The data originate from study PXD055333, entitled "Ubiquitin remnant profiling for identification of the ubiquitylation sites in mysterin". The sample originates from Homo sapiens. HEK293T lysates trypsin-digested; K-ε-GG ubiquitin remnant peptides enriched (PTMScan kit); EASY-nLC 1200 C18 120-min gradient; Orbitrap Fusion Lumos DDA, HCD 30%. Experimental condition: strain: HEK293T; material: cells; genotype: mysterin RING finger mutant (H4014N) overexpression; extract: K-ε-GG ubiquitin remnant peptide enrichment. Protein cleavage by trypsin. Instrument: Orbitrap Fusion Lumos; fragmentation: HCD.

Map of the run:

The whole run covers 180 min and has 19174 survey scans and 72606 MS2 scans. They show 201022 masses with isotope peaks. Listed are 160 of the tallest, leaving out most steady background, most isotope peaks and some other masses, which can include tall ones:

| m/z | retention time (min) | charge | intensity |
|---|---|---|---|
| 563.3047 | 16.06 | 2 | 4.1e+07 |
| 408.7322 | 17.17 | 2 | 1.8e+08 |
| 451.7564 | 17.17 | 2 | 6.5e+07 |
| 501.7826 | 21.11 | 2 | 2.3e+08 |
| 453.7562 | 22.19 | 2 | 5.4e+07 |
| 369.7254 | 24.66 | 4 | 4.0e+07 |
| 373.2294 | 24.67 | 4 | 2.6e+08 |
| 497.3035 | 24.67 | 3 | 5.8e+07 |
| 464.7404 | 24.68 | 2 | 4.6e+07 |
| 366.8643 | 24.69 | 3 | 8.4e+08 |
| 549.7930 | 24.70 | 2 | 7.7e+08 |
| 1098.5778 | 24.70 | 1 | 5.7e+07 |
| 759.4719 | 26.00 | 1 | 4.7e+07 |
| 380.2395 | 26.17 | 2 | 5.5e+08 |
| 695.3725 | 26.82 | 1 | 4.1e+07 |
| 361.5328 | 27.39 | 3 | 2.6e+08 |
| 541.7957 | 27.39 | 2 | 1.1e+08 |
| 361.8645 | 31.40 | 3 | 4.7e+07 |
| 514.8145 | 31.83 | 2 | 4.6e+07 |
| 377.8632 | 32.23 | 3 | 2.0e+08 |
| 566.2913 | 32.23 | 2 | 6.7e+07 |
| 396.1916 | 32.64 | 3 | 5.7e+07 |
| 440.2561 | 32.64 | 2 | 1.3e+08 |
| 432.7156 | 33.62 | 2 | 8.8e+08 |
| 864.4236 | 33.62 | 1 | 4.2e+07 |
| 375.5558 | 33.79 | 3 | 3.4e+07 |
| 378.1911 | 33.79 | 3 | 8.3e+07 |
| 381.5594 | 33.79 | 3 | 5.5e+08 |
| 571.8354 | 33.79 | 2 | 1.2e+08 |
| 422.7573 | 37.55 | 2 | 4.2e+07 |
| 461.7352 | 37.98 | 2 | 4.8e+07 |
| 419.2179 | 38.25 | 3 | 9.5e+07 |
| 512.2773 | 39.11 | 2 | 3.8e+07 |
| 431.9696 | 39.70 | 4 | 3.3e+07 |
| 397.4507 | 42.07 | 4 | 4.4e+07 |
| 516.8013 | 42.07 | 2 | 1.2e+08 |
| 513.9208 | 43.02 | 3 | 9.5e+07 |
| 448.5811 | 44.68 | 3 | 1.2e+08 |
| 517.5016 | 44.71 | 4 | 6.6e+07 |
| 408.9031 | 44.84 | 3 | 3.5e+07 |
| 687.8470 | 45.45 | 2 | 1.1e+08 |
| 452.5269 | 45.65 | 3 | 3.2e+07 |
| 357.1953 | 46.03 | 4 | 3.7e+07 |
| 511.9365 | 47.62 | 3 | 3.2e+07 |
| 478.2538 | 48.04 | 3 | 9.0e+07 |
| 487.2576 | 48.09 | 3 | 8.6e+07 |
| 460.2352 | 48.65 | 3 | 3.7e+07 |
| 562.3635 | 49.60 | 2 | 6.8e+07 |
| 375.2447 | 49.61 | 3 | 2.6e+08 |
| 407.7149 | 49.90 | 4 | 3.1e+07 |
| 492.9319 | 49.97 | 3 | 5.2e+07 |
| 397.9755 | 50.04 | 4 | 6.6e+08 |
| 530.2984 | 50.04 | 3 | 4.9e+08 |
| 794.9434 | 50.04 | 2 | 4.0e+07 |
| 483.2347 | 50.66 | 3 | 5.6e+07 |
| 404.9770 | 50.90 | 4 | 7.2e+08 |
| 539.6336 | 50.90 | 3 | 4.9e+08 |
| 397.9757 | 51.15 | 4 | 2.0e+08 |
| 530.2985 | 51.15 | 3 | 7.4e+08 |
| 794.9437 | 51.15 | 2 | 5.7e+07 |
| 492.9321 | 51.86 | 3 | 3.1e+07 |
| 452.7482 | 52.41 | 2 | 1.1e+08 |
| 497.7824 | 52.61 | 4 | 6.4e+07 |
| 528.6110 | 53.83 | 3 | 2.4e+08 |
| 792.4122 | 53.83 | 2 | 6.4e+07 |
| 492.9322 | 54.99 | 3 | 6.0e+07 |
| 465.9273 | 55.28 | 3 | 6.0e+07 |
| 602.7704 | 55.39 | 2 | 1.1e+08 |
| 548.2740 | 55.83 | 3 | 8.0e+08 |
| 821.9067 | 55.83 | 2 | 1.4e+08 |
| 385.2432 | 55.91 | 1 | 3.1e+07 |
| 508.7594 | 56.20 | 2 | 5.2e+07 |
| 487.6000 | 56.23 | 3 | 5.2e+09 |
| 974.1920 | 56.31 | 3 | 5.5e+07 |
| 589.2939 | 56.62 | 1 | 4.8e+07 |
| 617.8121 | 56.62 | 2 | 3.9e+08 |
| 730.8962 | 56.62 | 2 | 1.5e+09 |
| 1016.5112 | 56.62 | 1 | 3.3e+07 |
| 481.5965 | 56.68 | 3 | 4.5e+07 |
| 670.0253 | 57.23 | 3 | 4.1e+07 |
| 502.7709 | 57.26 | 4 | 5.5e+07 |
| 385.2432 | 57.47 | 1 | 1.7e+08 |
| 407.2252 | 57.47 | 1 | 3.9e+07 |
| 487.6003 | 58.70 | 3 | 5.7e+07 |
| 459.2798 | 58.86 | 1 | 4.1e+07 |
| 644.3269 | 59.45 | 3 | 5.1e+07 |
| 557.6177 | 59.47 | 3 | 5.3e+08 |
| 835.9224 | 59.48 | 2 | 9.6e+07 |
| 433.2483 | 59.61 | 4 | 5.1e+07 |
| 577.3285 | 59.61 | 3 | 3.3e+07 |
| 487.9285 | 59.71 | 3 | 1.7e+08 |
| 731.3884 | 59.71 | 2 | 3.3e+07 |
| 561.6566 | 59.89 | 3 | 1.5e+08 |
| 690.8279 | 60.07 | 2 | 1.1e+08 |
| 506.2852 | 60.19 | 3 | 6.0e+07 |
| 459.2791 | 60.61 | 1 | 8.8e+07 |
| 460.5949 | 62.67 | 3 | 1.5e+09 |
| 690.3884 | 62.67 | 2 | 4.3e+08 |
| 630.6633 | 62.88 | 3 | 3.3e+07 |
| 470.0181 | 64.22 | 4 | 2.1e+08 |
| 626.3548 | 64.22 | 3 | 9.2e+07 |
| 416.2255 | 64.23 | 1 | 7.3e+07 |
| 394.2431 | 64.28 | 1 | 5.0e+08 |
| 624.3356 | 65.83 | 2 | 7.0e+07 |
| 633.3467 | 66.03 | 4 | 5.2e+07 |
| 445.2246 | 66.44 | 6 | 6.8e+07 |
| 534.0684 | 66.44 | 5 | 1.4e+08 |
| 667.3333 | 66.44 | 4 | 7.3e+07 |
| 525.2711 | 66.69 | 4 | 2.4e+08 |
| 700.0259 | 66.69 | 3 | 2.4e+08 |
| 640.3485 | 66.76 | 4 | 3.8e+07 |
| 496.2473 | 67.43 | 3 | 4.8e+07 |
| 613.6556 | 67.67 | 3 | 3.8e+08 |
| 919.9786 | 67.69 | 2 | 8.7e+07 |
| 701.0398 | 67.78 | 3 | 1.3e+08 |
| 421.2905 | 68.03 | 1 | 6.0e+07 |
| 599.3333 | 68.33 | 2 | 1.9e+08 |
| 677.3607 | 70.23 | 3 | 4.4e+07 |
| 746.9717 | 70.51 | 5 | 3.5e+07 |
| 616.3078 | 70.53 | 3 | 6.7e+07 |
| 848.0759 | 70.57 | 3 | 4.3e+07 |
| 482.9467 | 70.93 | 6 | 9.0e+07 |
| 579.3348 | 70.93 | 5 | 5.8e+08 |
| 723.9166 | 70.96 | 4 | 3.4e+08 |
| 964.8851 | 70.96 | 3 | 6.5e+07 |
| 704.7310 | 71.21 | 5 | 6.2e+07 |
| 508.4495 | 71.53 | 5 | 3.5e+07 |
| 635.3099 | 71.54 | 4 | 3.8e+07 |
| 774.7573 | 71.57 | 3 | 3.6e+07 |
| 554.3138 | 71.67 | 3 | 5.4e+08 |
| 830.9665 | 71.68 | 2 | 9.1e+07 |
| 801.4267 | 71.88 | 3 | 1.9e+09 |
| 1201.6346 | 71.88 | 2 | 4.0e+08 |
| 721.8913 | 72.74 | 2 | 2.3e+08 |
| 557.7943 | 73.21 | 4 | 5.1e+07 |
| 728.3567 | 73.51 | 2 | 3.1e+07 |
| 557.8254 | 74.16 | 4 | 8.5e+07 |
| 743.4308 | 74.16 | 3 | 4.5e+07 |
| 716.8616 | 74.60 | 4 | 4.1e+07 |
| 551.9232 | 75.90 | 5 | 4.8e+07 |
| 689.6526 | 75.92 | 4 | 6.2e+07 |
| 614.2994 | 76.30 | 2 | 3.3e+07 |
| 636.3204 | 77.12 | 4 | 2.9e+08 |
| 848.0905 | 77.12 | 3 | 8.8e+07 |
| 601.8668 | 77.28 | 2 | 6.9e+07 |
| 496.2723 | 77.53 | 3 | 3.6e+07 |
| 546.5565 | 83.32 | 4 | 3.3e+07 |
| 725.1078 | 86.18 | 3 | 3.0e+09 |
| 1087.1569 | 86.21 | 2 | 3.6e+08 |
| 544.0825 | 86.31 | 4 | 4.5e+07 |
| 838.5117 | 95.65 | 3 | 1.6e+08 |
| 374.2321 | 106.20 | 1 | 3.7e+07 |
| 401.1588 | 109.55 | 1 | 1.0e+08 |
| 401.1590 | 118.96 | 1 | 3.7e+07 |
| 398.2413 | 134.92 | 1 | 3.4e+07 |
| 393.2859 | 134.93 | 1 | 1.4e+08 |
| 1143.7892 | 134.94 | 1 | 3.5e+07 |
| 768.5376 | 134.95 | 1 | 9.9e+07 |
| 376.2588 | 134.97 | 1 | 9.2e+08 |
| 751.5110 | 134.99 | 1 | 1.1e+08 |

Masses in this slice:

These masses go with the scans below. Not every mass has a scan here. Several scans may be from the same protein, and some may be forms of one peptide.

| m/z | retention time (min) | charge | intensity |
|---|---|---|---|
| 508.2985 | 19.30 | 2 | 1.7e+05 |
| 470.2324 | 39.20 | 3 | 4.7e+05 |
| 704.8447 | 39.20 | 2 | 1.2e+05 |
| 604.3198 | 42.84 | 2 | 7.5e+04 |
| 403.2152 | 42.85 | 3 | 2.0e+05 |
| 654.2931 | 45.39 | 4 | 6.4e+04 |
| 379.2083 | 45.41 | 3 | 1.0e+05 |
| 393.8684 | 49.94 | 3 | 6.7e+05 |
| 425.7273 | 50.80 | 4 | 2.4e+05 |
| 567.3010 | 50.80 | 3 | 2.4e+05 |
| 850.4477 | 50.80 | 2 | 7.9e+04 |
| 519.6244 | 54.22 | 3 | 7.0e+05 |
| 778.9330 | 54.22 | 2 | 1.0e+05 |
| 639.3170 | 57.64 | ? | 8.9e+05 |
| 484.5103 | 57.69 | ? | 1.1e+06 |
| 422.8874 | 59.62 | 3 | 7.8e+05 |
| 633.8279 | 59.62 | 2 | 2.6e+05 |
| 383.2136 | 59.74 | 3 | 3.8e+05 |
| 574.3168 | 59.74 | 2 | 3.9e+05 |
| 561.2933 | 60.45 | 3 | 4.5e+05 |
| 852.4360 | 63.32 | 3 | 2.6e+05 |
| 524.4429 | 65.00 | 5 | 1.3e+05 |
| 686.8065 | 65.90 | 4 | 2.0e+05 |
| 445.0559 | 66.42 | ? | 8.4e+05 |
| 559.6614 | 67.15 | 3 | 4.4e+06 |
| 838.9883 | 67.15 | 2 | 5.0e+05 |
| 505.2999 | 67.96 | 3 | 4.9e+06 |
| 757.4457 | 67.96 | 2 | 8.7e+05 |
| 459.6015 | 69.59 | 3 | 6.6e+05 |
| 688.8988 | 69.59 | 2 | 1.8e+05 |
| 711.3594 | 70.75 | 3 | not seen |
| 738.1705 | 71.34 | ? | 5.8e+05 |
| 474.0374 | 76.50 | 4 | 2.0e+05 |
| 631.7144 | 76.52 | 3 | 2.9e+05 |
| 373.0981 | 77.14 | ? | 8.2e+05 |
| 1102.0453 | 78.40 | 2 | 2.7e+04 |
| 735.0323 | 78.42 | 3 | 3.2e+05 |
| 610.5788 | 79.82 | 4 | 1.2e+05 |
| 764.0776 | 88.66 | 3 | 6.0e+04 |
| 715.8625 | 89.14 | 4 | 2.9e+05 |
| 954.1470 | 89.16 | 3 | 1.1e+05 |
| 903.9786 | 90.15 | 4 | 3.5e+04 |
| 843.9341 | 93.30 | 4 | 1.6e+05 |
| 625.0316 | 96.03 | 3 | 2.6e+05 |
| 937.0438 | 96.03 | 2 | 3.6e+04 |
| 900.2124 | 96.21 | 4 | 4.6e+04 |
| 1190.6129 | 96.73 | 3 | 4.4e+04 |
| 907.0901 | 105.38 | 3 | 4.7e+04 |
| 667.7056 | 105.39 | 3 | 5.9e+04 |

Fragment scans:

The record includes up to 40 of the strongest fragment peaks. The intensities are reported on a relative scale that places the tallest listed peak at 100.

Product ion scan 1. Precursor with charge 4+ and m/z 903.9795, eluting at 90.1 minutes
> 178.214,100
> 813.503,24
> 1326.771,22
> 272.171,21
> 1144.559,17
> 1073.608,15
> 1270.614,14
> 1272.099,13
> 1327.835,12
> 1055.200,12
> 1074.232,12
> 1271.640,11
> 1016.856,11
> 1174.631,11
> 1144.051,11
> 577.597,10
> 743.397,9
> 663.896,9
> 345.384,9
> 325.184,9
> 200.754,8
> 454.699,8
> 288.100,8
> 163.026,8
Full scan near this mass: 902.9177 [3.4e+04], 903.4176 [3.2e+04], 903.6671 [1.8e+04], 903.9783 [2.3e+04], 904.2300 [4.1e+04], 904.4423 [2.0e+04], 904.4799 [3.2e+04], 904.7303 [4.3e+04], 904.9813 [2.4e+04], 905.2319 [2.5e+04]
Explained peaks: y6 = 813.503 | y11 = 1326.771 | y2 = 272.171 | b24 2+ M+1 = 1144.559 | b27 2+ = 1270.614 | b24 2+ = 1144.051 | y11 2+ = 663.896 | int(GGPL) = 325.184
Proposed sequence: AGGPLGLSIVGGSDHSSHPFGVQEPGVFISK[+114.0429]VLPR
Probability: 60%
From: Protein scribble homolog (SCRIB, Q14160), if the peptide is right

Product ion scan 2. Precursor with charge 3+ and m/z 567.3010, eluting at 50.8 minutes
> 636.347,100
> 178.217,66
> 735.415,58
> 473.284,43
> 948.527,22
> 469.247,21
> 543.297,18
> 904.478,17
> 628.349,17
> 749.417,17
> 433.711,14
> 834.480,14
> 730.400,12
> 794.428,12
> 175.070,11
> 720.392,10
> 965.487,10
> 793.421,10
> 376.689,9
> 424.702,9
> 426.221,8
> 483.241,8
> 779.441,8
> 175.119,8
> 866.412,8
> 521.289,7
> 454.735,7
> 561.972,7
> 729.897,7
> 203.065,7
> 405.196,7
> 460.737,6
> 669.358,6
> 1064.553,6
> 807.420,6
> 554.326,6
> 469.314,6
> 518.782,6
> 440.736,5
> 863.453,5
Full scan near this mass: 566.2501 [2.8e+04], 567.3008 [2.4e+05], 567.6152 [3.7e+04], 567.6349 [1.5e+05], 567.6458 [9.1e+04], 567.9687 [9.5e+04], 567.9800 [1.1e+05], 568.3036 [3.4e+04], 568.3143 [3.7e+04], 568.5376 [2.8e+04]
Explained peaks: y5 = 636.347 | y6 = 735.415 | y4 = 473.284 | y8 = 948.527 | y9 2+ = 543.297 | y11 2+ = 628.349 | y12 2+ = 749.417 | b7 2+ = 433.711 | y7 = 834.480 | a2 = 175.070 | b8 = 965.487 | b6 2+ = 376.689 | b7-H2O 2+ = 424.702 | b8 2+ = 483.241 | y1 = 175.119 | b7 = 866.412 | b2 = 203.065 | b9 = 1064.553
Proposed sequence: DSK[+114.0429]GLHNVVYGIQR
Probability: 99%
From: CCR4-NOT transcription complex subunit 1 (CNOT1, A5YKK6)

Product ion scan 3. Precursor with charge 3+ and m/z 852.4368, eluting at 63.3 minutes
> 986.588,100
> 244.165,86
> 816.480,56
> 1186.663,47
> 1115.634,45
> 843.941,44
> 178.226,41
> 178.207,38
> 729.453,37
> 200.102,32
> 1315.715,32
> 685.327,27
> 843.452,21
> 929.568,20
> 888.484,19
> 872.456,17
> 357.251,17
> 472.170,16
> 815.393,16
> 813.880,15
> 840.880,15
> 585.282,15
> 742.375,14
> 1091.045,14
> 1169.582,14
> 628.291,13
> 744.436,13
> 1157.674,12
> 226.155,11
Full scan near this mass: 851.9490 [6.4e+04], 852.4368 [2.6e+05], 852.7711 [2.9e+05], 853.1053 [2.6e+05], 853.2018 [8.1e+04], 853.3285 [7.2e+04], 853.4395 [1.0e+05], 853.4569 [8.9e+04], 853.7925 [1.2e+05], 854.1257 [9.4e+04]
Explained peaks: y10 = 986.588 | y2 = 244.165 | y8 = 816.480 | y12 = 1186.663 | y11 = 1115.634 | y7 = 729.453 | int(AQ) = 200.102 | y13 = 1315.715 | b11 2+ = 685.327 | y9 = 929.568 | y16 2+ = 872.456 | y3 = 357.251 | b14 2+ = 813.880 | b9 2+ = 585.282 | y2-H2O = 226.155
Proposed sequence: [+42.0106]-AAQKDQQK[+114.0429]DAEAEGLSGTTLLPK
Probability: 70%
Other possibilities: [+42.0106]-AAQK[+114.0429]DQQKDAEAEGLSGTTLLPK, 30%
These differ only in where the modification sits.
From: Prenylated Rab acceptor protein 1 (RABAC1, Q9UI14)

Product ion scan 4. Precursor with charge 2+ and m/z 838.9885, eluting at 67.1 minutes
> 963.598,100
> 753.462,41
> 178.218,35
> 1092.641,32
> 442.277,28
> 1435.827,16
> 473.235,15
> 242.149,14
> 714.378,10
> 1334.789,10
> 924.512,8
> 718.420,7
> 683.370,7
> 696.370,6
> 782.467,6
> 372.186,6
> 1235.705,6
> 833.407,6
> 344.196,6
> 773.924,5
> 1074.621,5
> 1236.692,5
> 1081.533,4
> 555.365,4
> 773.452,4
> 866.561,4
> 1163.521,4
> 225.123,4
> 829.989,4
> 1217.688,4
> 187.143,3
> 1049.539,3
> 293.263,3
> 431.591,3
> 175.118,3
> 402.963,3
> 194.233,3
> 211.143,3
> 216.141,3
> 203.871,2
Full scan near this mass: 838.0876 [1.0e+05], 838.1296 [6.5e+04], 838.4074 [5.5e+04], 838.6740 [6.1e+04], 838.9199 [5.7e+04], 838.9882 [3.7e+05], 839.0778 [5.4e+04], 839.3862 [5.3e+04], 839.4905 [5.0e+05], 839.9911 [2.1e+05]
Explained peaks: y9 = 963.598 | y7 = 753.462 | y10 = 1092.641 | y4 = 442.277 | y12 = 1435.827 | int(TK[+114.0429]E) = 473.235 | b2 = 242.149 | b5 = 714.378 | y11 = 1334.789 | b7 = 924.512 | y12 2+ = 718.420 | b5-H2O = 696.370 | int(K[+114.0429]E) = 372.186 | b10 = 1235.705 | y13-NH3 2+ = 773.924 | y10-H2O = 1074.621 | y5 = 555.365 | y13-H2O 2+ = 773.452 | y8 = 866.561 | b2-NH3 = 225.123 | precursor-H2O 2+ = 829.989 | b10-H2O = 1217.688 | y1 = 175.118 | int(PL) = 211.143
Proposed sequence: IQTK[+114.0429]EPLPTLPLGR
Probability: 99%
From: Serine protease HTRA2, mitochondrial (HTRA2, O43464)

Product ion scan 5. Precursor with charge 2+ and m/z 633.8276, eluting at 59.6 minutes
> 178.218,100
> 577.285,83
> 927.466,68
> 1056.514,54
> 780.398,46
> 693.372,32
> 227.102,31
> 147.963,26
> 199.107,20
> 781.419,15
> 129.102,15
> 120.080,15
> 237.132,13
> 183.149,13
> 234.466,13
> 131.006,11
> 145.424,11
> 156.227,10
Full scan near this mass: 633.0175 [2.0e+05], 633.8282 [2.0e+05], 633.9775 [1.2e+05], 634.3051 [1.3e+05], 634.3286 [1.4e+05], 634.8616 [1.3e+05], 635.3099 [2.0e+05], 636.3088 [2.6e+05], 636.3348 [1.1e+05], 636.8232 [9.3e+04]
Explained peaks: y8 2+ = 577.285 | y6 = 927.466 | y7 = 1056.514 | y5 = 780.398 | y4 = 693.372 | int(PE) = 227.102 | int(PE-CO) = 199.107 | immonium F = 120.080 | a2 = 183.149
Proposed sequence: LPEFSFEK[+114.0429]R
Probability: 99%
From: Endoplasmic reticulum junction formation protein lunapark (LNPK, Q9C0E8)

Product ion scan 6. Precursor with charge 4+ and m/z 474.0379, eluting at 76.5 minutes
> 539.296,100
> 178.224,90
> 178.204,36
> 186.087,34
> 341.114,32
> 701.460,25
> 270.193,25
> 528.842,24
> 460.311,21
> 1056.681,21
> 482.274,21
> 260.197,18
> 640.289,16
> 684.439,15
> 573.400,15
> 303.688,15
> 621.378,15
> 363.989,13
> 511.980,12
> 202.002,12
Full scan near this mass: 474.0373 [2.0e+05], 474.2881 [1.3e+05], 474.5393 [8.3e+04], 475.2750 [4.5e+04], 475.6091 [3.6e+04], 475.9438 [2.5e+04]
Explained peaks: b5 = 539.296 | int(GQ) = 186.087 | y6 = 701.460 | b2 = 270.193 | y8 2+ = 528.842 | y4 = 460.311 | y8 = 1056.681 | b4 = 482.274 | y2 = 260.197 | y6-NH3 = 684.439 | y5 = 573.400 | y10 2+ = 621.378
Proposed sequence: RLPDGIGQLK[+114.0429]QLSILK
Probability: 99%
From: Protein scribble homolog (SCRIB, Q14160)

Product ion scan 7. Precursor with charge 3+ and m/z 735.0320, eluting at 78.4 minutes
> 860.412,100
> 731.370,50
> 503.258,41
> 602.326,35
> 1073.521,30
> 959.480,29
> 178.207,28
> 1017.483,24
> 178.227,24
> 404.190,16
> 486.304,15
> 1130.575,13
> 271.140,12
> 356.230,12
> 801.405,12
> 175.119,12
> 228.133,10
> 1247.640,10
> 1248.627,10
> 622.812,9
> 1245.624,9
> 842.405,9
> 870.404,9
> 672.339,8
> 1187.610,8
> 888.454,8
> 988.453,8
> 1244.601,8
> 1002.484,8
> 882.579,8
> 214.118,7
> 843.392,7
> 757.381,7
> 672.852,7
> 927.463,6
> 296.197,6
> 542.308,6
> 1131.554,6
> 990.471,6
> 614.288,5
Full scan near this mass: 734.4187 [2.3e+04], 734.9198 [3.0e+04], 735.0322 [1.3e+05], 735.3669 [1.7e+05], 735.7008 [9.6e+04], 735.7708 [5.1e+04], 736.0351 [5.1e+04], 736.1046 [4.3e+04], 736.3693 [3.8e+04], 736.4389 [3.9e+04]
Explained peaks: y7 = 860.412 | y6 = 731.370 | y4 = 503.258 | y5 = 602.326 | y9 = 1073.521 | y8 = 959.480 | b7 = 1017.483 | y3 = 404.190 | b8 = 1130.575 | b2 = 356.230 | b5 = 801.405 | y1 = 175.119 | int(LN) = 228.133 | b9 2+ = 622.812 | y7-H2O = 842.405 | b10 2+ = 672.339 | b6 = 888.454 | b9 = 1244.601 | int(NV) = 214.118 | y7-NH3 = 843.392 | b3 = 542.308 | b9-NH3 2+ = 614.288
Proposed sequence: LK[+114.0429]WMQSELNVEEVVNDR
Probability: 99%
From: Protein MIX23 (MIX23, Q4VC31)

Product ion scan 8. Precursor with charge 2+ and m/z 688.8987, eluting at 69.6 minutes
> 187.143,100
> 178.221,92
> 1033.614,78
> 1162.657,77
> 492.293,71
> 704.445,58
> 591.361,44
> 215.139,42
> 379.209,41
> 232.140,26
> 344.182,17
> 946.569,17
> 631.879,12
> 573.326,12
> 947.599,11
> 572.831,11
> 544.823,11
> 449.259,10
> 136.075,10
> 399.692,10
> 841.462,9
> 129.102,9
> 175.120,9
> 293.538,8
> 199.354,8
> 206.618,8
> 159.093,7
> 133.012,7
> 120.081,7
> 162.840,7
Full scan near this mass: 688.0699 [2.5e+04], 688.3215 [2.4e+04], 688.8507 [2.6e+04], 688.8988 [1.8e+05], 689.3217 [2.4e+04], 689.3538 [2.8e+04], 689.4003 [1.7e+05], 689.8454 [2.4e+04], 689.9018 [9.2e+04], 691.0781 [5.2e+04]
Explained peaks: a2 = 187.143 | y8 = 1033.614 | y9 = 1162.657 | y4 = 492.293 | y6 = 704.445 | y5 = 591.361 | b2 = 215.139 | y3 = 379.209 | y2 = 232.140 | b3 = 344.182 | b9 2+ = 573.326 | y9-H2O 2+ = 572.831 | y1 = 175.120 | immonium F = 120.081
Proposed sequence: TLESK[+114.0429]LVLFGR
Probability: 99%
From: Prenylated Rab acceptor protein 1 (RABAC1, Q9UI14)

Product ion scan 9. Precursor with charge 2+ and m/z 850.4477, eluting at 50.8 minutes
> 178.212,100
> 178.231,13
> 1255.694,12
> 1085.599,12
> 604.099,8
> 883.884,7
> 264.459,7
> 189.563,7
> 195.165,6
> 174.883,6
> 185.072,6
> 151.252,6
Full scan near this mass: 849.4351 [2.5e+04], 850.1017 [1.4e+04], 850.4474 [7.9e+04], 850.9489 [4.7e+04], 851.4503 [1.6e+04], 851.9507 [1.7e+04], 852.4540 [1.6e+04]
Explained peaks: y11 = 1255.694 | y9 = 1085.599
Proposed sequence: DSK[+114.0429]GLHNVVYGIQR
Probability: 60%
From: CCR4-NOT transcription complex subunit 1 (CNOT1, A5YKK6), if the peptide is right

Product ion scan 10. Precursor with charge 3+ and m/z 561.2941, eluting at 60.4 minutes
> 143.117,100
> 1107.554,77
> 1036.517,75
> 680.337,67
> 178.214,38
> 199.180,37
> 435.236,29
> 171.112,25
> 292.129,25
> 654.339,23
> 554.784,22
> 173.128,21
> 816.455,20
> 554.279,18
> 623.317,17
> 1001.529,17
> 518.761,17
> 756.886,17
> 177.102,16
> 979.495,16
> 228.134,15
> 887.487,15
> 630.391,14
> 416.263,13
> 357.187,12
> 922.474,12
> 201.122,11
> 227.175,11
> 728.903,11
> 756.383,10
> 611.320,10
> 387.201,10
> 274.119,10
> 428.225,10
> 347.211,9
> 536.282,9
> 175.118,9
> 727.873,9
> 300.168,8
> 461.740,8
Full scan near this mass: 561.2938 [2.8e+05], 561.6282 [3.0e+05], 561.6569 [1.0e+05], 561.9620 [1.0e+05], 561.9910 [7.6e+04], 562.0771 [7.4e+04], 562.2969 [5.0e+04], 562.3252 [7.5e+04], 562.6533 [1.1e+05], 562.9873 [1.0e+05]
Explained peaks: a2 = 143.117 | y10 = 1107.554 | y9 = 1036.517 | y6 = 680.337 | y3 = 435.236 | b2 = 171.112 | int(GFS) = 292.129 | y12 2+ = 654.339 | y10 2+ M+1 = 554.784 | int(SI-CO) = 173.128 | y10 2+ = 554.279 | y5 = 623.317 | y9 2+ = 518.761 | y14 2+ M+1 = 756.886 | y8 = 979.495 | b3 = 228.134 | int(GGK[+114.0429]) = 357.187 | y7 = 922.474 | int(SI) = 201.122 | y14 2+ = 756.383 | int(K[+114.0429]GS) = 387.201 | int(GFS-H2O) = 274.119 | int(AGGK[+114.0429]) = 428.225 | y4 = 536.282 | y1 = 175.118 | y13 2+ = 727.873 | int(GK[+114.0429]) = 300.168 | y7 2+ = 461.740
Proposed sequence: GLGFSIAGGK[+114.0429]GSTPYR
Probability: 99%
From: Protein scribble homolog (SCRIB, Q14160)

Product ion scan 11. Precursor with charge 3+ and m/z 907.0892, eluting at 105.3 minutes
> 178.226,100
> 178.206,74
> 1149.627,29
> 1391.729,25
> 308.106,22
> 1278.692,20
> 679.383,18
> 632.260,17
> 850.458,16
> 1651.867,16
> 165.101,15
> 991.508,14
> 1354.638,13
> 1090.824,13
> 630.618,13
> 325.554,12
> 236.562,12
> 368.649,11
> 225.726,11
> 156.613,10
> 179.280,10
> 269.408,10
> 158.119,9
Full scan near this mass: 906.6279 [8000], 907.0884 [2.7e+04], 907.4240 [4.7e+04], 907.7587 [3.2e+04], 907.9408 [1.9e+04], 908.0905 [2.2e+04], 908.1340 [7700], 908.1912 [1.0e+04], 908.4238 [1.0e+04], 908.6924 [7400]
Explained peaks: y9 = 1149.627 | y12 = 1391.729 | b2 = 308.106 | y5 = 679.383 | y7 = 850.458 | y14 = 1651.867 | y17 2+ = 991.508
Proposed sequence: FC[+57.0215]EDWMQAFLNGAK[+114.0429]GGNPFLFR
Probability: 90%
From: Protein Njmu-R1 (C17orf75, Q9HAS0)

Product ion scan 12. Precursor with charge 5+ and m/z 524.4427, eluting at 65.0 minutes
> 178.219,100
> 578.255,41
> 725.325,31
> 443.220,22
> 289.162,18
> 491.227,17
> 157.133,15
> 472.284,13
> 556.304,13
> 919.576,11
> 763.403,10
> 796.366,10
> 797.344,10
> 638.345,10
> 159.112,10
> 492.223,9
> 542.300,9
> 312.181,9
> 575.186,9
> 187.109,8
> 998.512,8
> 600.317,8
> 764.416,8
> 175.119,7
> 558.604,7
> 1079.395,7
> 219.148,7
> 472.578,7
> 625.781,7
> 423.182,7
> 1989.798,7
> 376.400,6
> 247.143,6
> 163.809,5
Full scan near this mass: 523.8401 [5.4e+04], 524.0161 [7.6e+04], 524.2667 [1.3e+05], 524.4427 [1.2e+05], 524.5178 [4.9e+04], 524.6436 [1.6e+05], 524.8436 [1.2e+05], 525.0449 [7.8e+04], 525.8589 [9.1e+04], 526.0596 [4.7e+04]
Explained peaks: y12-H2O 2+ = 725.325 | y3 = 443.220 | a2 = 157.133 | y4 = 556.304 | y2 = 312.181 | y1 = 175.119 | y16-NH3 = 1989.798
Proposed sequence: ALK[+114.0429]GQYNFDHPDAFDNDLMHR
Probability: 60%
From: Uridine-cytidine kinase 1 (UCK1, Q9HA47), if the peptide is right

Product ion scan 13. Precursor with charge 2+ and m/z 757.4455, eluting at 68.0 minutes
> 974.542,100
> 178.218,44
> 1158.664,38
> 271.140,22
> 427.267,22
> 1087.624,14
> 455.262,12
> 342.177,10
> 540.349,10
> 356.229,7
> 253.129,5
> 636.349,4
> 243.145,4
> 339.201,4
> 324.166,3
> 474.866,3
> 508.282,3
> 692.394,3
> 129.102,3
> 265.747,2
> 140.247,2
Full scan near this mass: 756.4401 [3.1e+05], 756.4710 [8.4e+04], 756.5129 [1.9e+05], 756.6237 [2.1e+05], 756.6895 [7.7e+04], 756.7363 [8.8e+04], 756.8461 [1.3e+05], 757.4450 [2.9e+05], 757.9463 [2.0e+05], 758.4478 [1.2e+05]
Explained peaks: y8 = 974.542 | y10 = 1158.664 | b3 = 427.267 | y9 = 1087.624 | b4 = 540.349 | b2 = 356.229 | y5 = 636.349 | b2-NH3 = 339.201 | y11-NH3 2+ = 692.394
Proposed sequence: IK[+114.0429]AIPQLQGYLR
Probability: 90%
From: Large ribosomal subunit protein eL6 (RPL6, Q02878)

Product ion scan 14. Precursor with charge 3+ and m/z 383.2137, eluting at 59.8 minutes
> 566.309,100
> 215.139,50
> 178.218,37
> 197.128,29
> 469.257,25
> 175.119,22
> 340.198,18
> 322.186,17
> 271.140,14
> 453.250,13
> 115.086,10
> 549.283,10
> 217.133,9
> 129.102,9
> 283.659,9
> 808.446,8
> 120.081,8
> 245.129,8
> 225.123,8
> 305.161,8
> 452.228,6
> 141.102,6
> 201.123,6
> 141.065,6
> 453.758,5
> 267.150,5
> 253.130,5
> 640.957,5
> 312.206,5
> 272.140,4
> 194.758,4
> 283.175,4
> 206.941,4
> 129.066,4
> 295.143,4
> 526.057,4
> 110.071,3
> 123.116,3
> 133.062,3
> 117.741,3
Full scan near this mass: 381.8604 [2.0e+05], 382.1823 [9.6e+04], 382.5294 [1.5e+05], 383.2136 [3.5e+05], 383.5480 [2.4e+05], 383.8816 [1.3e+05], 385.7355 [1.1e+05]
Explained peaks: y4 = 566.309 | a2 = 215.139 | y3 = 469.257 | y1 = 175.119 | b5 2+ = 340.198 | y2 = 322.186 | y6 2+ = 453.250 | y4-NH3 = 549.283 | int(PF-CO) = 217.133 | y4 2+ = 283.659 | y5 = 808.446 | immonium F = 120.081 | int(PF) = 245.129 | b2-H2O = 225.123 | y2-NH3 = 305.161 | y3-NH3 = 452.228 | int(FF-CO) = 267.150 | int(FF) = 295.143
Proposed sequence: ELPK[+114.0429]PFFR
Probability: 99%
From: Protein scribble homolog (SCRIB, Q14160)

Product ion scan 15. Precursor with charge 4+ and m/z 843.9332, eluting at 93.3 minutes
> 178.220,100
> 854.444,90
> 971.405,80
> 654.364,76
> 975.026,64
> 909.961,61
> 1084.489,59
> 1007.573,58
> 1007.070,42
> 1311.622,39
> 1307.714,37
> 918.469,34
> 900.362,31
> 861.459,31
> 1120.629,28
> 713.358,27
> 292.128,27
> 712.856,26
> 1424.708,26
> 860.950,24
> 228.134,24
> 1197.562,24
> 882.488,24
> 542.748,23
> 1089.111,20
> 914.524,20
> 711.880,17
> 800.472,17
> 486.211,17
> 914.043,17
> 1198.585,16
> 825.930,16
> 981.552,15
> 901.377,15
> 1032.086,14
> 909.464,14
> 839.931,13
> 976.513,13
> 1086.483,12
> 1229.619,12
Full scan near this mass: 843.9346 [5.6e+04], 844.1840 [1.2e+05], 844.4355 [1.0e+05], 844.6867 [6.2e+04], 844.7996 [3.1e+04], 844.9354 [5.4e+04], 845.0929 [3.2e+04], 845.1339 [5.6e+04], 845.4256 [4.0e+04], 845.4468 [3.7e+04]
Explained peaks: y14 2+ = 854.444 | b8 = 971.405 | y10 2+ = 654.364 | y16 2+ = 975.026 | y15-NH3 2+ = 909.961 | b9 = 1084.489 | b11 = 1311.622 | y10 = 1307.714 | y15 2+ = 918.469 | b7 = 900.362 | b12 2+ M+1 = 713.358 | b12 2+ = 712.856 | b12 = 1424.708 | int(LN) = 228.134 | b10 = 1197.562 | y6 = 882.488 | b9 2+ = 542.748 | y11 2+ = 711.880 | b8 2+ = 486.211 | y13 2+ = 825.930 | y7 = 981.552 | y15-H2O 2+ = 909.464
Proposed sequence: [-17.0265]-QTNHC[+57.0215]YIAILNIIQGEVDPTQVHK[+114.0429]SLQR
Probability: 90%
From: Tubulin gamma-1 chain (TUBG1, P23258) (or a close relative)

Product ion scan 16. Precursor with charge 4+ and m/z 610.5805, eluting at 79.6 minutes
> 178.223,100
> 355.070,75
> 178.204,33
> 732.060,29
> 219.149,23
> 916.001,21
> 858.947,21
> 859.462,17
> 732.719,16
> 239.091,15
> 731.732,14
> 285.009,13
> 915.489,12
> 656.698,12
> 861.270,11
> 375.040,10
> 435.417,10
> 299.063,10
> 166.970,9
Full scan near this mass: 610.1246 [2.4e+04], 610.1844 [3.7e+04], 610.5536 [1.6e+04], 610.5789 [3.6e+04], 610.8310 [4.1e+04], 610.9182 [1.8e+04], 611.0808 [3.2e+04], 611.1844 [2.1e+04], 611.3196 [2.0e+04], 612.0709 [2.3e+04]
Explained peaks: y16 2+ = 916.001 | y15 2+ = 859.462 | y9 = 915.489
Proposed sequence: [-17.0265]-QGKSPQLLVYNAK[+114.0429]TLADGVPSR
Probability: 40%
Other possibilities: [-17.0265]-QGK[+114.0429]SPQLLVYNAKTLADGVPSR, 20%
These differ only in where the modification sits.

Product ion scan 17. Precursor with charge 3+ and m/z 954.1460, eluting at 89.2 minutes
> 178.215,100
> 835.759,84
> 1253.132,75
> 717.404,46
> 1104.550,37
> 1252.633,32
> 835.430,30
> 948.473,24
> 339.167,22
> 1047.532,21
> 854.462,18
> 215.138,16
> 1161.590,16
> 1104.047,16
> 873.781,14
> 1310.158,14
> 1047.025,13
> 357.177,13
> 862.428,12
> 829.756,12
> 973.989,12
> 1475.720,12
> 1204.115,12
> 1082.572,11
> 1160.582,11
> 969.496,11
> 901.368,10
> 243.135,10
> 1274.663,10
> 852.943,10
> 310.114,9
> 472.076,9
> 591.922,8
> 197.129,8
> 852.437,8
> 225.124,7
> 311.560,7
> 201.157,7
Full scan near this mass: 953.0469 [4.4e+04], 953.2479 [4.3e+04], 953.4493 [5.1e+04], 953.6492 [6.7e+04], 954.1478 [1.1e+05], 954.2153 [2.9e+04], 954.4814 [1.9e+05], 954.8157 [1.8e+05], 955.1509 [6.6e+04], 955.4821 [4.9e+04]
Explained peaks: y20 2+ M+1 = 1253.132 | y6 = 717.404 | y17 2+ M+1 = 1104.550 | y20 2+ = 1252.633 | precursor-NH3 3+ = 948.473 | b3-H2O = 339.167 | y16 2+ M+1 = 1047.532 | y7 = 854.462 | a2 = 215.138 | y17 2+ = 1104.047 | y16 2+ = 1047.025 | b3 = 357.177 | y12 = 1475.720 | y19 2+ = 1204.115 | y9 = 1082.572 | y18 2+ = 1160.582 | y8 = 969.496 | b2 = 243.135 | b2-H2O = 225.124
Proposed sequence: ELNPSLNFK[+114.0429]EVTYELDHPGFQIR
Probability: 99%
From: CCR4-NOT transcription complex subunit 1 (CNOT1, A5YKK6)

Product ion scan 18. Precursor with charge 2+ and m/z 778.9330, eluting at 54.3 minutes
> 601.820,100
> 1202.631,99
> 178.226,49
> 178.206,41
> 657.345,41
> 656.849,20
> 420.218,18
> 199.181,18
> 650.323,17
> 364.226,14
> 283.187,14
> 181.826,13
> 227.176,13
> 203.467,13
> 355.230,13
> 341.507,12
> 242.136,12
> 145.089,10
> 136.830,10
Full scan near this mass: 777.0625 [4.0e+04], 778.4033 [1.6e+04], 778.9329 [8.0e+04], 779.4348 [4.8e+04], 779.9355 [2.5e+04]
Explained peaks: y10 2+ = 601.820 | y10 = 1202.631 | y11-NH3 2+ = 657.345 | y11-H2O 2+ = 656.849 | y4 = 420.218 | a2 = 199.181 | y6 = 650.323 | b2 = 227.176 | b3 = 355.230
Proposed sequence: LLQPK[+114.0429]NVMVSTGR
Probability: 90%
From: Tubulin gamma-1 chain (TUBG1, P23258) (or a close relative)

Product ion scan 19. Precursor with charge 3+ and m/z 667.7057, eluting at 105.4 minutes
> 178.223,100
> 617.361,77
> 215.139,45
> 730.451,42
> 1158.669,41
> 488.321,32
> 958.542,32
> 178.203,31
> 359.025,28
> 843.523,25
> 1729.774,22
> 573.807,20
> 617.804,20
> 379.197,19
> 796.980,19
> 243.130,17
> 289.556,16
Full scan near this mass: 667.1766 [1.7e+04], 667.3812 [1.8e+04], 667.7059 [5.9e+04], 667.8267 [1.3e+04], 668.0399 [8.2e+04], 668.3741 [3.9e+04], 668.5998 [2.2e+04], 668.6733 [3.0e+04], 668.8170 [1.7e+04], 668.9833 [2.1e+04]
Explained peaks: y5 = 617.361 | a2 = 215.139 | y6 = 730.451 | y10 = 1158.669 | y4 = 488.321 | y8 = 958.542 | y7 = 843.523 | b2 = 243.130
Proposed sequence: EIATWK[+114.0429]SLDLIESLLR
Probability: 90%
From: CCR4-NOT transcription complex subunit 1 (CNOT1, A5YKK6)

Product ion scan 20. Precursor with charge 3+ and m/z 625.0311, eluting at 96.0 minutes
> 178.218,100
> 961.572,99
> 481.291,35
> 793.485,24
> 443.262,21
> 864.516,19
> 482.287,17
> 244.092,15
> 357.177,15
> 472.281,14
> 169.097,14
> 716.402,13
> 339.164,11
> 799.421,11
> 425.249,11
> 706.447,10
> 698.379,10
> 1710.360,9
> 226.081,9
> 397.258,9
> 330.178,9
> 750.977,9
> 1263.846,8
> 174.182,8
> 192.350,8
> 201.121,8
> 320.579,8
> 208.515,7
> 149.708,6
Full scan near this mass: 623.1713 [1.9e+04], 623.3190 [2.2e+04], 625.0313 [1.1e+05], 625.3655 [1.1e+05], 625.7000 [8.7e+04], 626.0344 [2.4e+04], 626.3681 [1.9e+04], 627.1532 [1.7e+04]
Explained peaks: y9 = 961.572 | y9 2+ = 481.291 | y7 = 793.485 | int(LK[+114.0429]S) = 443.262 | y8 = 864.516 | b2 = 244.092 | b3 = 357.177 | y9-H2O 2+ = 472.281 | int(PA) = 169.097 | b3-H2O = 339.164 | b6 = 799.421 | int(LK[+114.0429]S-H2O) = 425.249 | y6 = 706.447 | b2-H2O = 226.081 | int(K[+114.0429]S) = 330.178 | int(SL) = 201.121
Proposed sequence: ENLLK[+114.0429]SLPASLSFLVK
Probability: 90%
From: Protein scribble homolog (SCRIB, Q14160)

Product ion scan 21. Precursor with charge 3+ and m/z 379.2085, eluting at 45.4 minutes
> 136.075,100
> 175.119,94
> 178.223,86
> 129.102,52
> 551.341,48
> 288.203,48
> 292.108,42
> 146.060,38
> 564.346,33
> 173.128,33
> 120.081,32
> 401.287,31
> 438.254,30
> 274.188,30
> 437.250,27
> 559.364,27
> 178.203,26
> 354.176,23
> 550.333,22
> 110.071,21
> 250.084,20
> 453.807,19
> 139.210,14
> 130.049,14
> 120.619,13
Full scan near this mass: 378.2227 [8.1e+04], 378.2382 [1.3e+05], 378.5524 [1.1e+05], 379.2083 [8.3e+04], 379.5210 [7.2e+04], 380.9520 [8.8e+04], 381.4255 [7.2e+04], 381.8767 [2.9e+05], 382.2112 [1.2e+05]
Explained peaks: immonium Y = 136.075 | y1 = 175.119 | y2 = 288.203 | y4 = 564.346 | y3 = 401.287 | b2-H2O = 354.176
Proposed sequence: EK[+114.0429]AEYLLR
Probability: 80%
From: CCR4-NOT transcription complex subunit 1 (CNOT1, A5YKK6), if the peptide is right

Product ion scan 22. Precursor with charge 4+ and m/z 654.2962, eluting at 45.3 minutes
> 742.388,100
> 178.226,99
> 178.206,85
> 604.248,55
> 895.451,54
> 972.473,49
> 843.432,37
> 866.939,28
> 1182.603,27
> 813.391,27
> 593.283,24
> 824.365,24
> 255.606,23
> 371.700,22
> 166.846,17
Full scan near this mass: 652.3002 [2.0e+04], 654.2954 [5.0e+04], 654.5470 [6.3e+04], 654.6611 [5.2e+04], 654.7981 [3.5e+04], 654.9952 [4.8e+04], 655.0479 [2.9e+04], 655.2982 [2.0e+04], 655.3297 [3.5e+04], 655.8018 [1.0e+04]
Explained peaks: b5 = 604.248 | y7 = 972.473 | y9 = 1182.603 | y14 2+ = 813.391
Proposed sequence: RSEAC[+57.0215]PC[+57.0215]QPDSGSPLPAEEEK[+114.0429]R
Probability: 60%
From: Protein scribble homolog (SCRIB, Q14160), if the peptide is right

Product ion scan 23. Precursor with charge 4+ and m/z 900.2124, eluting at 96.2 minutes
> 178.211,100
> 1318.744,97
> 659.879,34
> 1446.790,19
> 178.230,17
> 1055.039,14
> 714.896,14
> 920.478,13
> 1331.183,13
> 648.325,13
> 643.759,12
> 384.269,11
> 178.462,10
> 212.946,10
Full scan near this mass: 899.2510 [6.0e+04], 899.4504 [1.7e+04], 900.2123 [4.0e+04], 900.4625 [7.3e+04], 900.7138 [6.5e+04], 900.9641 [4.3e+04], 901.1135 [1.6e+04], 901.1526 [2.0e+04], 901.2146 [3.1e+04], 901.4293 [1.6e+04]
Explained peaks: y10 = 1318.744 | y10 2+ = 659.879 | y11 = 1446.790 | y11-H2O 2+ = 714.896 | b8-H2O = 920.478
Proposed sequence: LVQTYSVFPNQDEMSDVVVQPYNSLLTLK[+114.0429]R
Probability: 60%
From: Tubulin gamma-1 chain (TUBG1, P23258), if the peptide is right

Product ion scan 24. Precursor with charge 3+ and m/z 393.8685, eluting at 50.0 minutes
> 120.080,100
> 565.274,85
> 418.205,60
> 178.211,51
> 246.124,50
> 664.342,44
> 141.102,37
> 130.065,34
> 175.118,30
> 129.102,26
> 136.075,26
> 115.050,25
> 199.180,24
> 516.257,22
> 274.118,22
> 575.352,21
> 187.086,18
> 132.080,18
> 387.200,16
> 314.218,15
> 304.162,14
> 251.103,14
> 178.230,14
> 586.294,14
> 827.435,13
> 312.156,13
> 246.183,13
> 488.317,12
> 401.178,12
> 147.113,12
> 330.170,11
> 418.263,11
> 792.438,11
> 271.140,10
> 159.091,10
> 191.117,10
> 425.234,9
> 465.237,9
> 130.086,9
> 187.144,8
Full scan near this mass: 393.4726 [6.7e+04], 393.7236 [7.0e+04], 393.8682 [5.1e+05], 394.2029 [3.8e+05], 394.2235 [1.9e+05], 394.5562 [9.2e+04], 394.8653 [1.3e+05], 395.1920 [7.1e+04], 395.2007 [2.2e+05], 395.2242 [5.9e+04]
Explained peaks: immonium F = 120.080 | y4 = 565.274 | y3 = 418.205 | a2 = 246.124 | y5 = 664.342 | y1 = 175.118 | b3 = 516.257 | b2 = 274.118 | y2 = 304.162 | y3-NH3 = 401.178 | immonium W = 159.091
Proposed sequence: SWK[+114.0429]VFNER
Probability: 99%
From: Protein MIX23 (MIX23, Q4VC31)

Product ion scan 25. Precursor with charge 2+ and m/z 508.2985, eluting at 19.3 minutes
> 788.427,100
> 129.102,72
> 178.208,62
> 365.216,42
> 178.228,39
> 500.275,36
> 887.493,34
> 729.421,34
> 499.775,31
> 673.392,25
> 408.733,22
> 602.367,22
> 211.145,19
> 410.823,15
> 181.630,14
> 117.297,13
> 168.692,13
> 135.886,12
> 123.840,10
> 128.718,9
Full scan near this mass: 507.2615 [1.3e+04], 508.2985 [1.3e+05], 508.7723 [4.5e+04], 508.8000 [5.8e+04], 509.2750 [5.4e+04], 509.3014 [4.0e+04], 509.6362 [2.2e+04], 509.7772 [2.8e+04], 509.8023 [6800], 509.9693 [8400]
Explained peaks: y7 = 788.427 | y1-H2O = 129.102 | precursor-NH3 2+ M+1 = 500.275 | y8 = 887.493 | precursor-NH3 2+ = 499.775 | y6 = 673.392 | y5 = 602.367 | b2-NH3 = 211.145
Proposed sequence: KVDAGGK[+114.0429]VK
Probability: 85%
Other possibilities: KVDAGGKVK[+114.0429], 10%
These differ only in where the modification sits.
From: Large ribosomal subunit protein eL6 (RPL6, Q02878)

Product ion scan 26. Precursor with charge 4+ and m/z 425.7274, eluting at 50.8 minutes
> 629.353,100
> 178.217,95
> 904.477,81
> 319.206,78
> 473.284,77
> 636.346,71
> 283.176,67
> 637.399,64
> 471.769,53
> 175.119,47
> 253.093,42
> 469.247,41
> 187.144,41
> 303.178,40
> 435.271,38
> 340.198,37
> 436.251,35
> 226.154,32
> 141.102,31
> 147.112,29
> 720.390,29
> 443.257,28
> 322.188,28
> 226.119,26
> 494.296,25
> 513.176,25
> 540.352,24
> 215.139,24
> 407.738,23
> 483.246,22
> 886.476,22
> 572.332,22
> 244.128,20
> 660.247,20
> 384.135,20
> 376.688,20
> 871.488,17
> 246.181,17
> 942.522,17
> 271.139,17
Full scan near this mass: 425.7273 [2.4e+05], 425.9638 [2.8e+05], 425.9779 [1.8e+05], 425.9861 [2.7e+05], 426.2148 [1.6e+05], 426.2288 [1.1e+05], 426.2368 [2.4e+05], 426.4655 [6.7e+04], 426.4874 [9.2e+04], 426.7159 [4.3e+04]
The same neutral mass as scan 2, in a different charge state and at about the same time. Recurring here: that scan's b6 2+, b8 2+, y1, y4 and y5.
Explained peaks: y4 = 473.284 | y5 = 636.346 | y1 = 175.119 | y2 = 303.178 | b8 2+ = 483.246 | b6 2+ = 376.688
Proposed sequence: DSK[+114.0429]GLHNVVYGIQR
Probability: 90%
From: CCR4-NOT transcription complex subunit 1 (CNOT1, A5YKK6)

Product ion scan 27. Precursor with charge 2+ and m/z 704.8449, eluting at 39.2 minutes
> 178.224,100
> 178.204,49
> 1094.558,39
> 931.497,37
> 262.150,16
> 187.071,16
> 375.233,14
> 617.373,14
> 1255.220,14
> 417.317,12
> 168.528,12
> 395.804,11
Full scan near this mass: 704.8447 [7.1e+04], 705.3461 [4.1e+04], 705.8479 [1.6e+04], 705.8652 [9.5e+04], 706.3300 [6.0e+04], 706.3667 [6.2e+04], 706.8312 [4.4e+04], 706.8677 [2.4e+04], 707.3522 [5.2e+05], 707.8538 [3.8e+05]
Explained peaks: y8 = 1094.558 | y7 = 931.497 | y2 = 262.150 | b2 = 187.071 | y3 = 375.233 | y4 = 617.373
Proposed sequence: GEQYDQAK[+114.0429]LSR
Probability: 99%
From: CCR4-NOT transcription complex subunit 1 (CNOT1, A5YKK6)

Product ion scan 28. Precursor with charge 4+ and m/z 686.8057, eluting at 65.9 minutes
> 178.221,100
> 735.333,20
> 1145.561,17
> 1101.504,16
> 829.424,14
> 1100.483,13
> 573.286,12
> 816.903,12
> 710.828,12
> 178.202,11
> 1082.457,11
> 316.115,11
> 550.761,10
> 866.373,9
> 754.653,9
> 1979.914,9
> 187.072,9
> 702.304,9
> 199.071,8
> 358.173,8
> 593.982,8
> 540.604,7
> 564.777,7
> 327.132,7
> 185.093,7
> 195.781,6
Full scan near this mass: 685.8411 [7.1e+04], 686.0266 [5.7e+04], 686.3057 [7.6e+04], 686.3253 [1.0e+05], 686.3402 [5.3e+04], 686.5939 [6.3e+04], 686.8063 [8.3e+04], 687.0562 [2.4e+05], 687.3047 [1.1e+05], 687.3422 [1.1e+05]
Explained peaks: y6 = 735.333 | b11 2+ = 710.828 | y9 = 1082.457 | y7 = 866.373 | b11-NH3 2+ = 702.304 | b2 = 358.173
Proposed sequence: K[+114.0429]DIANYNKEDDIEDTMEESGWK
Probability: 50%
Other possibilities: KDIANYNK[+114.0429]EDDIEDTMEESGWK, 10%
These differ only in where the modification sits.
From: Transmembrane 9 superfamily member 4 (TM9SF4, Q92544), if the peptide is right

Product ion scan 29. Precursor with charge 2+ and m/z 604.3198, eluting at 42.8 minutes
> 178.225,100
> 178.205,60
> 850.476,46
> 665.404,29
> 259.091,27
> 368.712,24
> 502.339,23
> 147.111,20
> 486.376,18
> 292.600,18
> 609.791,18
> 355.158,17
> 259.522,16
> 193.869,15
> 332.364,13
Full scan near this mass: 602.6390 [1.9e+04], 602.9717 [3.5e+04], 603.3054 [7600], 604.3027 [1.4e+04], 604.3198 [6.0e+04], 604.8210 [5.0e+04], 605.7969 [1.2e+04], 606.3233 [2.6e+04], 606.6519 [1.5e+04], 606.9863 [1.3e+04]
Explained peaks: y6 = 850.476 | y4 = 665.404 | b2 = 259.091 | y3 = 502.339 | y1 = 147.111
Proposed sequence: EEVGQYLK[+114.0429]K
Probability: 98%
From: Putative peptidyl-tRNA hydrolase PTRHD1 (PTRHD1, Q6GMV3)

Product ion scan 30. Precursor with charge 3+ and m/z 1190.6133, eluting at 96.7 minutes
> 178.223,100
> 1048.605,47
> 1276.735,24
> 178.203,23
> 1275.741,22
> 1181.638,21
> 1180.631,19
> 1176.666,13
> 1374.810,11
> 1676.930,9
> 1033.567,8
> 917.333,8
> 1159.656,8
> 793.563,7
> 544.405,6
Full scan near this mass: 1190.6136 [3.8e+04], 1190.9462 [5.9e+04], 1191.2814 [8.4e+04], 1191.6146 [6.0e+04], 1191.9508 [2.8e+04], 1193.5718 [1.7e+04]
Explained peaks: y9 = 1048.605 | y11 M+1 = 1276.735 | y11 = 1275.741 | b9 M+1 = 1181.638 | b9 = 1180.631 | y10 = 1176.666 | y12 = 1374.810 | b8 = 1033.567 | y10-NH3 = 1159.656
Proposed sequence: K[+114.0429]LVQTYSVFPNQDEMSDVVVQPYNSLLTLK
Probability: 60%
From: Tubulin gamma-1 chain (TUBG1, P23258), if the peptide is right

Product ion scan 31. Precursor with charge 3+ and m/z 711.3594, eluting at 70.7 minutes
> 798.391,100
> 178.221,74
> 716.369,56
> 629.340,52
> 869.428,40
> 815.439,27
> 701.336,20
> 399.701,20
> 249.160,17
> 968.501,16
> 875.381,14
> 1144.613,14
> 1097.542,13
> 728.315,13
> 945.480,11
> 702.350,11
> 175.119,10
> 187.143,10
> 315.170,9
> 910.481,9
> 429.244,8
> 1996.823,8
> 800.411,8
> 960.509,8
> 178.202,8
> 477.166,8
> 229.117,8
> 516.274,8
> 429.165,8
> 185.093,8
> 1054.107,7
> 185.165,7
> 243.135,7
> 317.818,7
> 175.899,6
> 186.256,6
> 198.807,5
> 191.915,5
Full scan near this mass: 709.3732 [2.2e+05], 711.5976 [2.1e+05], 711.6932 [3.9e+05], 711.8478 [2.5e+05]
Explained peaks: y8 = 716.369 | y7 = 629.340 | y9 = 815.439 | b8 = 875.381 | y11 = 1144.613 | b7 = 728.315 | y1 = 175.119 | y7 2+ = 315.170 | int(SK[+114.0429]V) = 429.244 | y18 2+ = 960.509 | b4 = 429.165 | a2 = 185.093
Proposed sequence: DPTDEGIFISK[+114.0429]VSPTGAAGR
Probability: 90%
From: Protein scribble homolog (SCRIB, Q14160)

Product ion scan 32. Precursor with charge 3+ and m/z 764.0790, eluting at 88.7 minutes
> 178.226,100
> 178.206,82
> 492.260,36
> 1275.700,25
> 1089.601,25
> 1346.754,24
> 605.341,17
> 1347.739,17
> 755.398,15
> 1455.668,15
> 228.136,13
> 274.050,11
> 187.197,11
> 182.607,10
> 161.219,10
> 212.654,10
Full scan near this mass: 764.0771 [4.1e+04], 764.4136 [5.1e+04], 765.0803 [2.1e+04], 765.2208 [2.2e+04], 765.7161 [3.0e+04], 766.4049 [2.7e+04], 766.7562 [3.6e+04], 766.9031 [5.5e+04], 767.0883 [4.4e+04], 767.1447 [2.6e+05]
Explained peaks: y4 = 492.260 | y10 = 1275.700 | y8 = 1089.601 | y11 = 1346.754 | y5 = 605.341 | b3 = 228.136
Proposed sequence: GAVFEGLGNVASVELK[+114.0429]IPGYR
Probability: 90%
From: Protein Njmu-R1 (C17orf75, Q9HAS0)

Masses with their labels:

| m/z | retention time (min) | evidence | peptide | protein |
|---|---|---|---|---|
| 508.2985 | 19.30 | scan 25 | KVDAGGK[+114.0429]VK (site uncertain) | RPL6 |
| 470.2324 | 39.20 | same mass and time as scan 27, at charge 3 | GEQYDQAK[+114.0429]LSR | CNOT1 |
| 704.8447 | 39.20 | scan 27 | GEQYDQAK[+114.0429]LSR | CNOT1 |
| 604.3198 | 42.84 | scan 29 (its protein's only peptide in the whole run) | EEVGQYLK[+114.0429]K | PTRHD1 (rests on one peptide) |
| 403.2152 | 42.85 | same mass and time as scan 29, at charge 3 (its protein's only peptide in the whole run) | EEVGQYLK[+114.0429]K | PTRHD1 (rests on one peptide) |
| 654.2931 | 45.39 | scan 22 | RSEAC[+57.0215]PC[+57.0215]QPDSGSPLPAEEEK[+114.0429]R (uncertain) | SCRIB, if the peptide is right |
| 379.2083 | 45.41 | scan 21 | EK[+114.0429]AEYLLR (uncertain) | CNOT1, if the peptide is right |
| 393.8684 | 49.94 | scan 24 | SWK[+114.0429]VFNER | MIX23 |
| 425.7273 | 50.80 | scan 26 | DSK[+114.0429]GLHNVVYGIQR | CNOT1 |
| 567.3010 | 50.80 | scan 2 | DSK[+114.0429]GLHNVVYGIQR | CNOT1 |
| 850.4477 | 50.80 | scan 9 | DSK[+114.0429]GLHNVVYGIQR (uncertain) | CNOT1, if the peptide is right |
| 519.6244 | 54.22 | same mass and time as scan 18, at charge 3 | LLQPK[+114.0429]NVMVSTGR | TUBG1 (or a close relative) |
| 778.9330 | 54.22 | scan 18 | LLQPK[+114.0429]NVMVSTGR | TUBG1 (or a close relative) |
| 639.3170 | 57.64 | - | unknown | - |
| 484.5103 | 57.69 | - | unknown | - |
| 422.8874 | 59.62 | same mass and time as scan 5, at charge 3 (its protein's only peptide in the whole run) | LPEFSFEK[+114.0429]R | LNPK (rests on one peptide) |
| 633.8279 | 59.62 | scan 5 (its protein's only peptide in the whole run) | LPEFSFEK[+114.0429]R | LNPK (rests on one peptide) |
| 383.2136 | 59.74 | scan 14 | ELPK[+114.0429]PFFR | SCRIB |
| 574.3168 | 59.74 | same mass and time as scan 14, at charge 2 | ELPK[+114.0429]PFFR | SCRIB |
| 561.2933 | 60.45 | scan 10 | GLGFSIAGGK[+114.0429]GSTPYR | SCRIB |
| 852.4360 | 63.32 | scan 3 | [+42.0106]-AAQKDQQK[+114.0429]DAEAEGLSGTTLLPK (site uncertain) | RABAC1 |
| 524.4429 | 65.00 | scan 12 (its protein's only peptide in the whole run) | ALK[+114.0429]GQYNFDHPDAFDNDLMHR (uncertain) | UCK1, if the peptide is right (rests on one peptide) |
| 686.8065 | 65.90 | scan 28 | K[+114.0429]DIANYNKEDDIEDTMEESGWK (uncertain) | TM9SF4, if the peptide is right |
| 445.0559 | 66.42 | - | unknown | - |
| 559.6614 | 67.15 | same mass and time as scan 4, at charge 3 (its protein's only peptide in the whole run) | IQTK[+114.0429]EPLPTLPLGR | HTRA2 (rests on one peptide) |
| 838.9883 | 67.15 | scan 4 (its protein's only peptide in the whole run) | IQTK[+114.0429]EPLPTLPLGR | HTRA2 (rests on one peptide) |
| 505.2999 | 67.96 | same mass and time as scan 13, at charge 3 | IK[+114.0429]AIPQLQGYLR | RPL6 |
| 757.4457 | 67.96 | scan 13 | IK[+114.0429]AIPQLQGYLR | RPL6 |
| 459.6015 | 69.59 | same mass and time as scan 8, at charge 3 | TLESK[+114.0429]LVLFGR | RABAC1 |
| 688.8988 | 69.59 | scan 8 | TLESK[+114.0429]LVLFGR | RABAC1 |
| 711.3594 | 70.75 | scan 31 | DPTDEGIFISK[+114.0429]VSPTGAAGR | SCRIB |
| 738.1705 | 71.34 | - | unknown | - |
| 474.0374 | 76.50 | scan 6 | RLPDGIGQLK[+114.0429]QLSILK | SCRIB |
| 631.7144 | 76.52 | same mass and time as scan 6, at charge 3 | RLPDGIGQLK[+114.0429]QLSILK | SCRIB |
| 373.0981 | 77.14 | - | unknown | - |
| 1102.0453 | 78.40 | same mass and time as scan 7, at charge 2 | LK[+114.0429]WMQSELNVEEVVNDR | MIX23 |
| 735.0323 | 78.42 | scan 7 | LK[+114.0429]WMQSELNVEEVVNDR | MIX23 |
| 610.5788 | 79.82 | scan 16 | [-17.0265]-QGKSPQLLVYNAK[+114.0429]TLADGVPSR (only a guess) | - |
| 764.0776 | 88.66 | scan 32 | GAVFEGLGNVASVELK[+114.0429]IPGYR | C17orf75 |
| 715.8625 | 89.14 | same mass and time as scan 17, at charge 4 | ELNPSLNFK[+114.0429]EVTYELDHPGFQIR | CNOT1 |
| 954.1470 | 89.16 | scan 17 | ELNPSLNFK[+114.0429]EVTYELDHPGFQIR | CNOT1 |
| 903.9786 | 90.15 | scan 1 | AGGPLGLSIVGGSDHSSHPFGVQEPGVFISK[+114.0429]VLPR (uncertain) | SCRIB, if the peptide is right |
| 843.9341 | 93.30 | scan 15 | [-17.0265]-QTNHC[+57.0215]YIAILNIIQGEVDPTQVHK[+114.0429]SLQR | TUBG1 (or a close relative) |
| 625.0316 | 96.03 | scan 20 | ENLLK[+114.0429]SLPASLSFLVK | SCRIB |
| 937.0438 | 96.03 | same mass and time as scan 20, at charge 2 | ENLLK[+114.0429]SLPASLSFLVK | SCRIB |
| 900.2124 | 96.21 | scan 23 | LVQTYSVFPNQDEMSDVVVQPYNSLLTLK[+114.0429]R (uncertain) | TUBG1, if the peptide is right |
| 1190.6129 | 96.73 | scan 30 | K[+114.0429]LVQTYSVFPNQDEMSDVVVQPYNSLLTLK (uncertain) | TUBG1, if the peptide is right |
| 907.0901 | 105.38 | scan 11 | FC[+57.0215]EDWMQAFLNGAK[+114.0429]GGNPFLFR | C17orf75 |
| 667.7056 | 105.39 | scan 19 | EIATWK[+114.0429]SLDLIESLLR | CNOT1 |

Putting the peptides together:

- Scans 2, 17, 19, 26 and 27: 4 peptides of CCR4-NOT transcription complex subunit 1 (CNOT1, A5YKK6). These scans cover residues 347-383, 444-459 and 549-559 of its 2376 residues. Scans 9 and 21 may belong here too.
- Scans 3 and 8: 2 peptides of Prenylated Rab acceptor protein 1 (RABAC1, Q9UI14). These scans cover residues 2-24 and 114-124 of its 185 residues.
- Scans 6, 10, 14, 20 and 31: 5 peptides of Protein scribble homolog (SCRIB, Q14160). These scans cover residues 50-57, 160-175, 257-272, 871-886 and 1128-1147 of its 1655 residues. Scans 1 and 22 may belong here too.
- Scans 7 and 24: 2 peptides of Protein MIX23 (MIX23, Q4VC31). These scans cover residues 109-133 of its 144 residues.
- Scans 11 and 32: 2 peptides of Protein Njmu-R1 (C17orf75, Q9HAS0). These scans cover residues 101-121 and 295-316 of its 396 residues.
- Scans 13 and 25: 2 peptides of Large ribosomal subunit protein eL6 (RPL6, Q02878). These scans cover residues 20-28 and 261-272 of its 288 residues.
- Scans 15 and 18: 2 peptides of Tubulin gamma-1 chain (TUBG1, P23258). These scans cover residues 297-309 and 312-339 of its 451 residues. Each could also come from a close relative. Scans 23 and 30 may belong here too.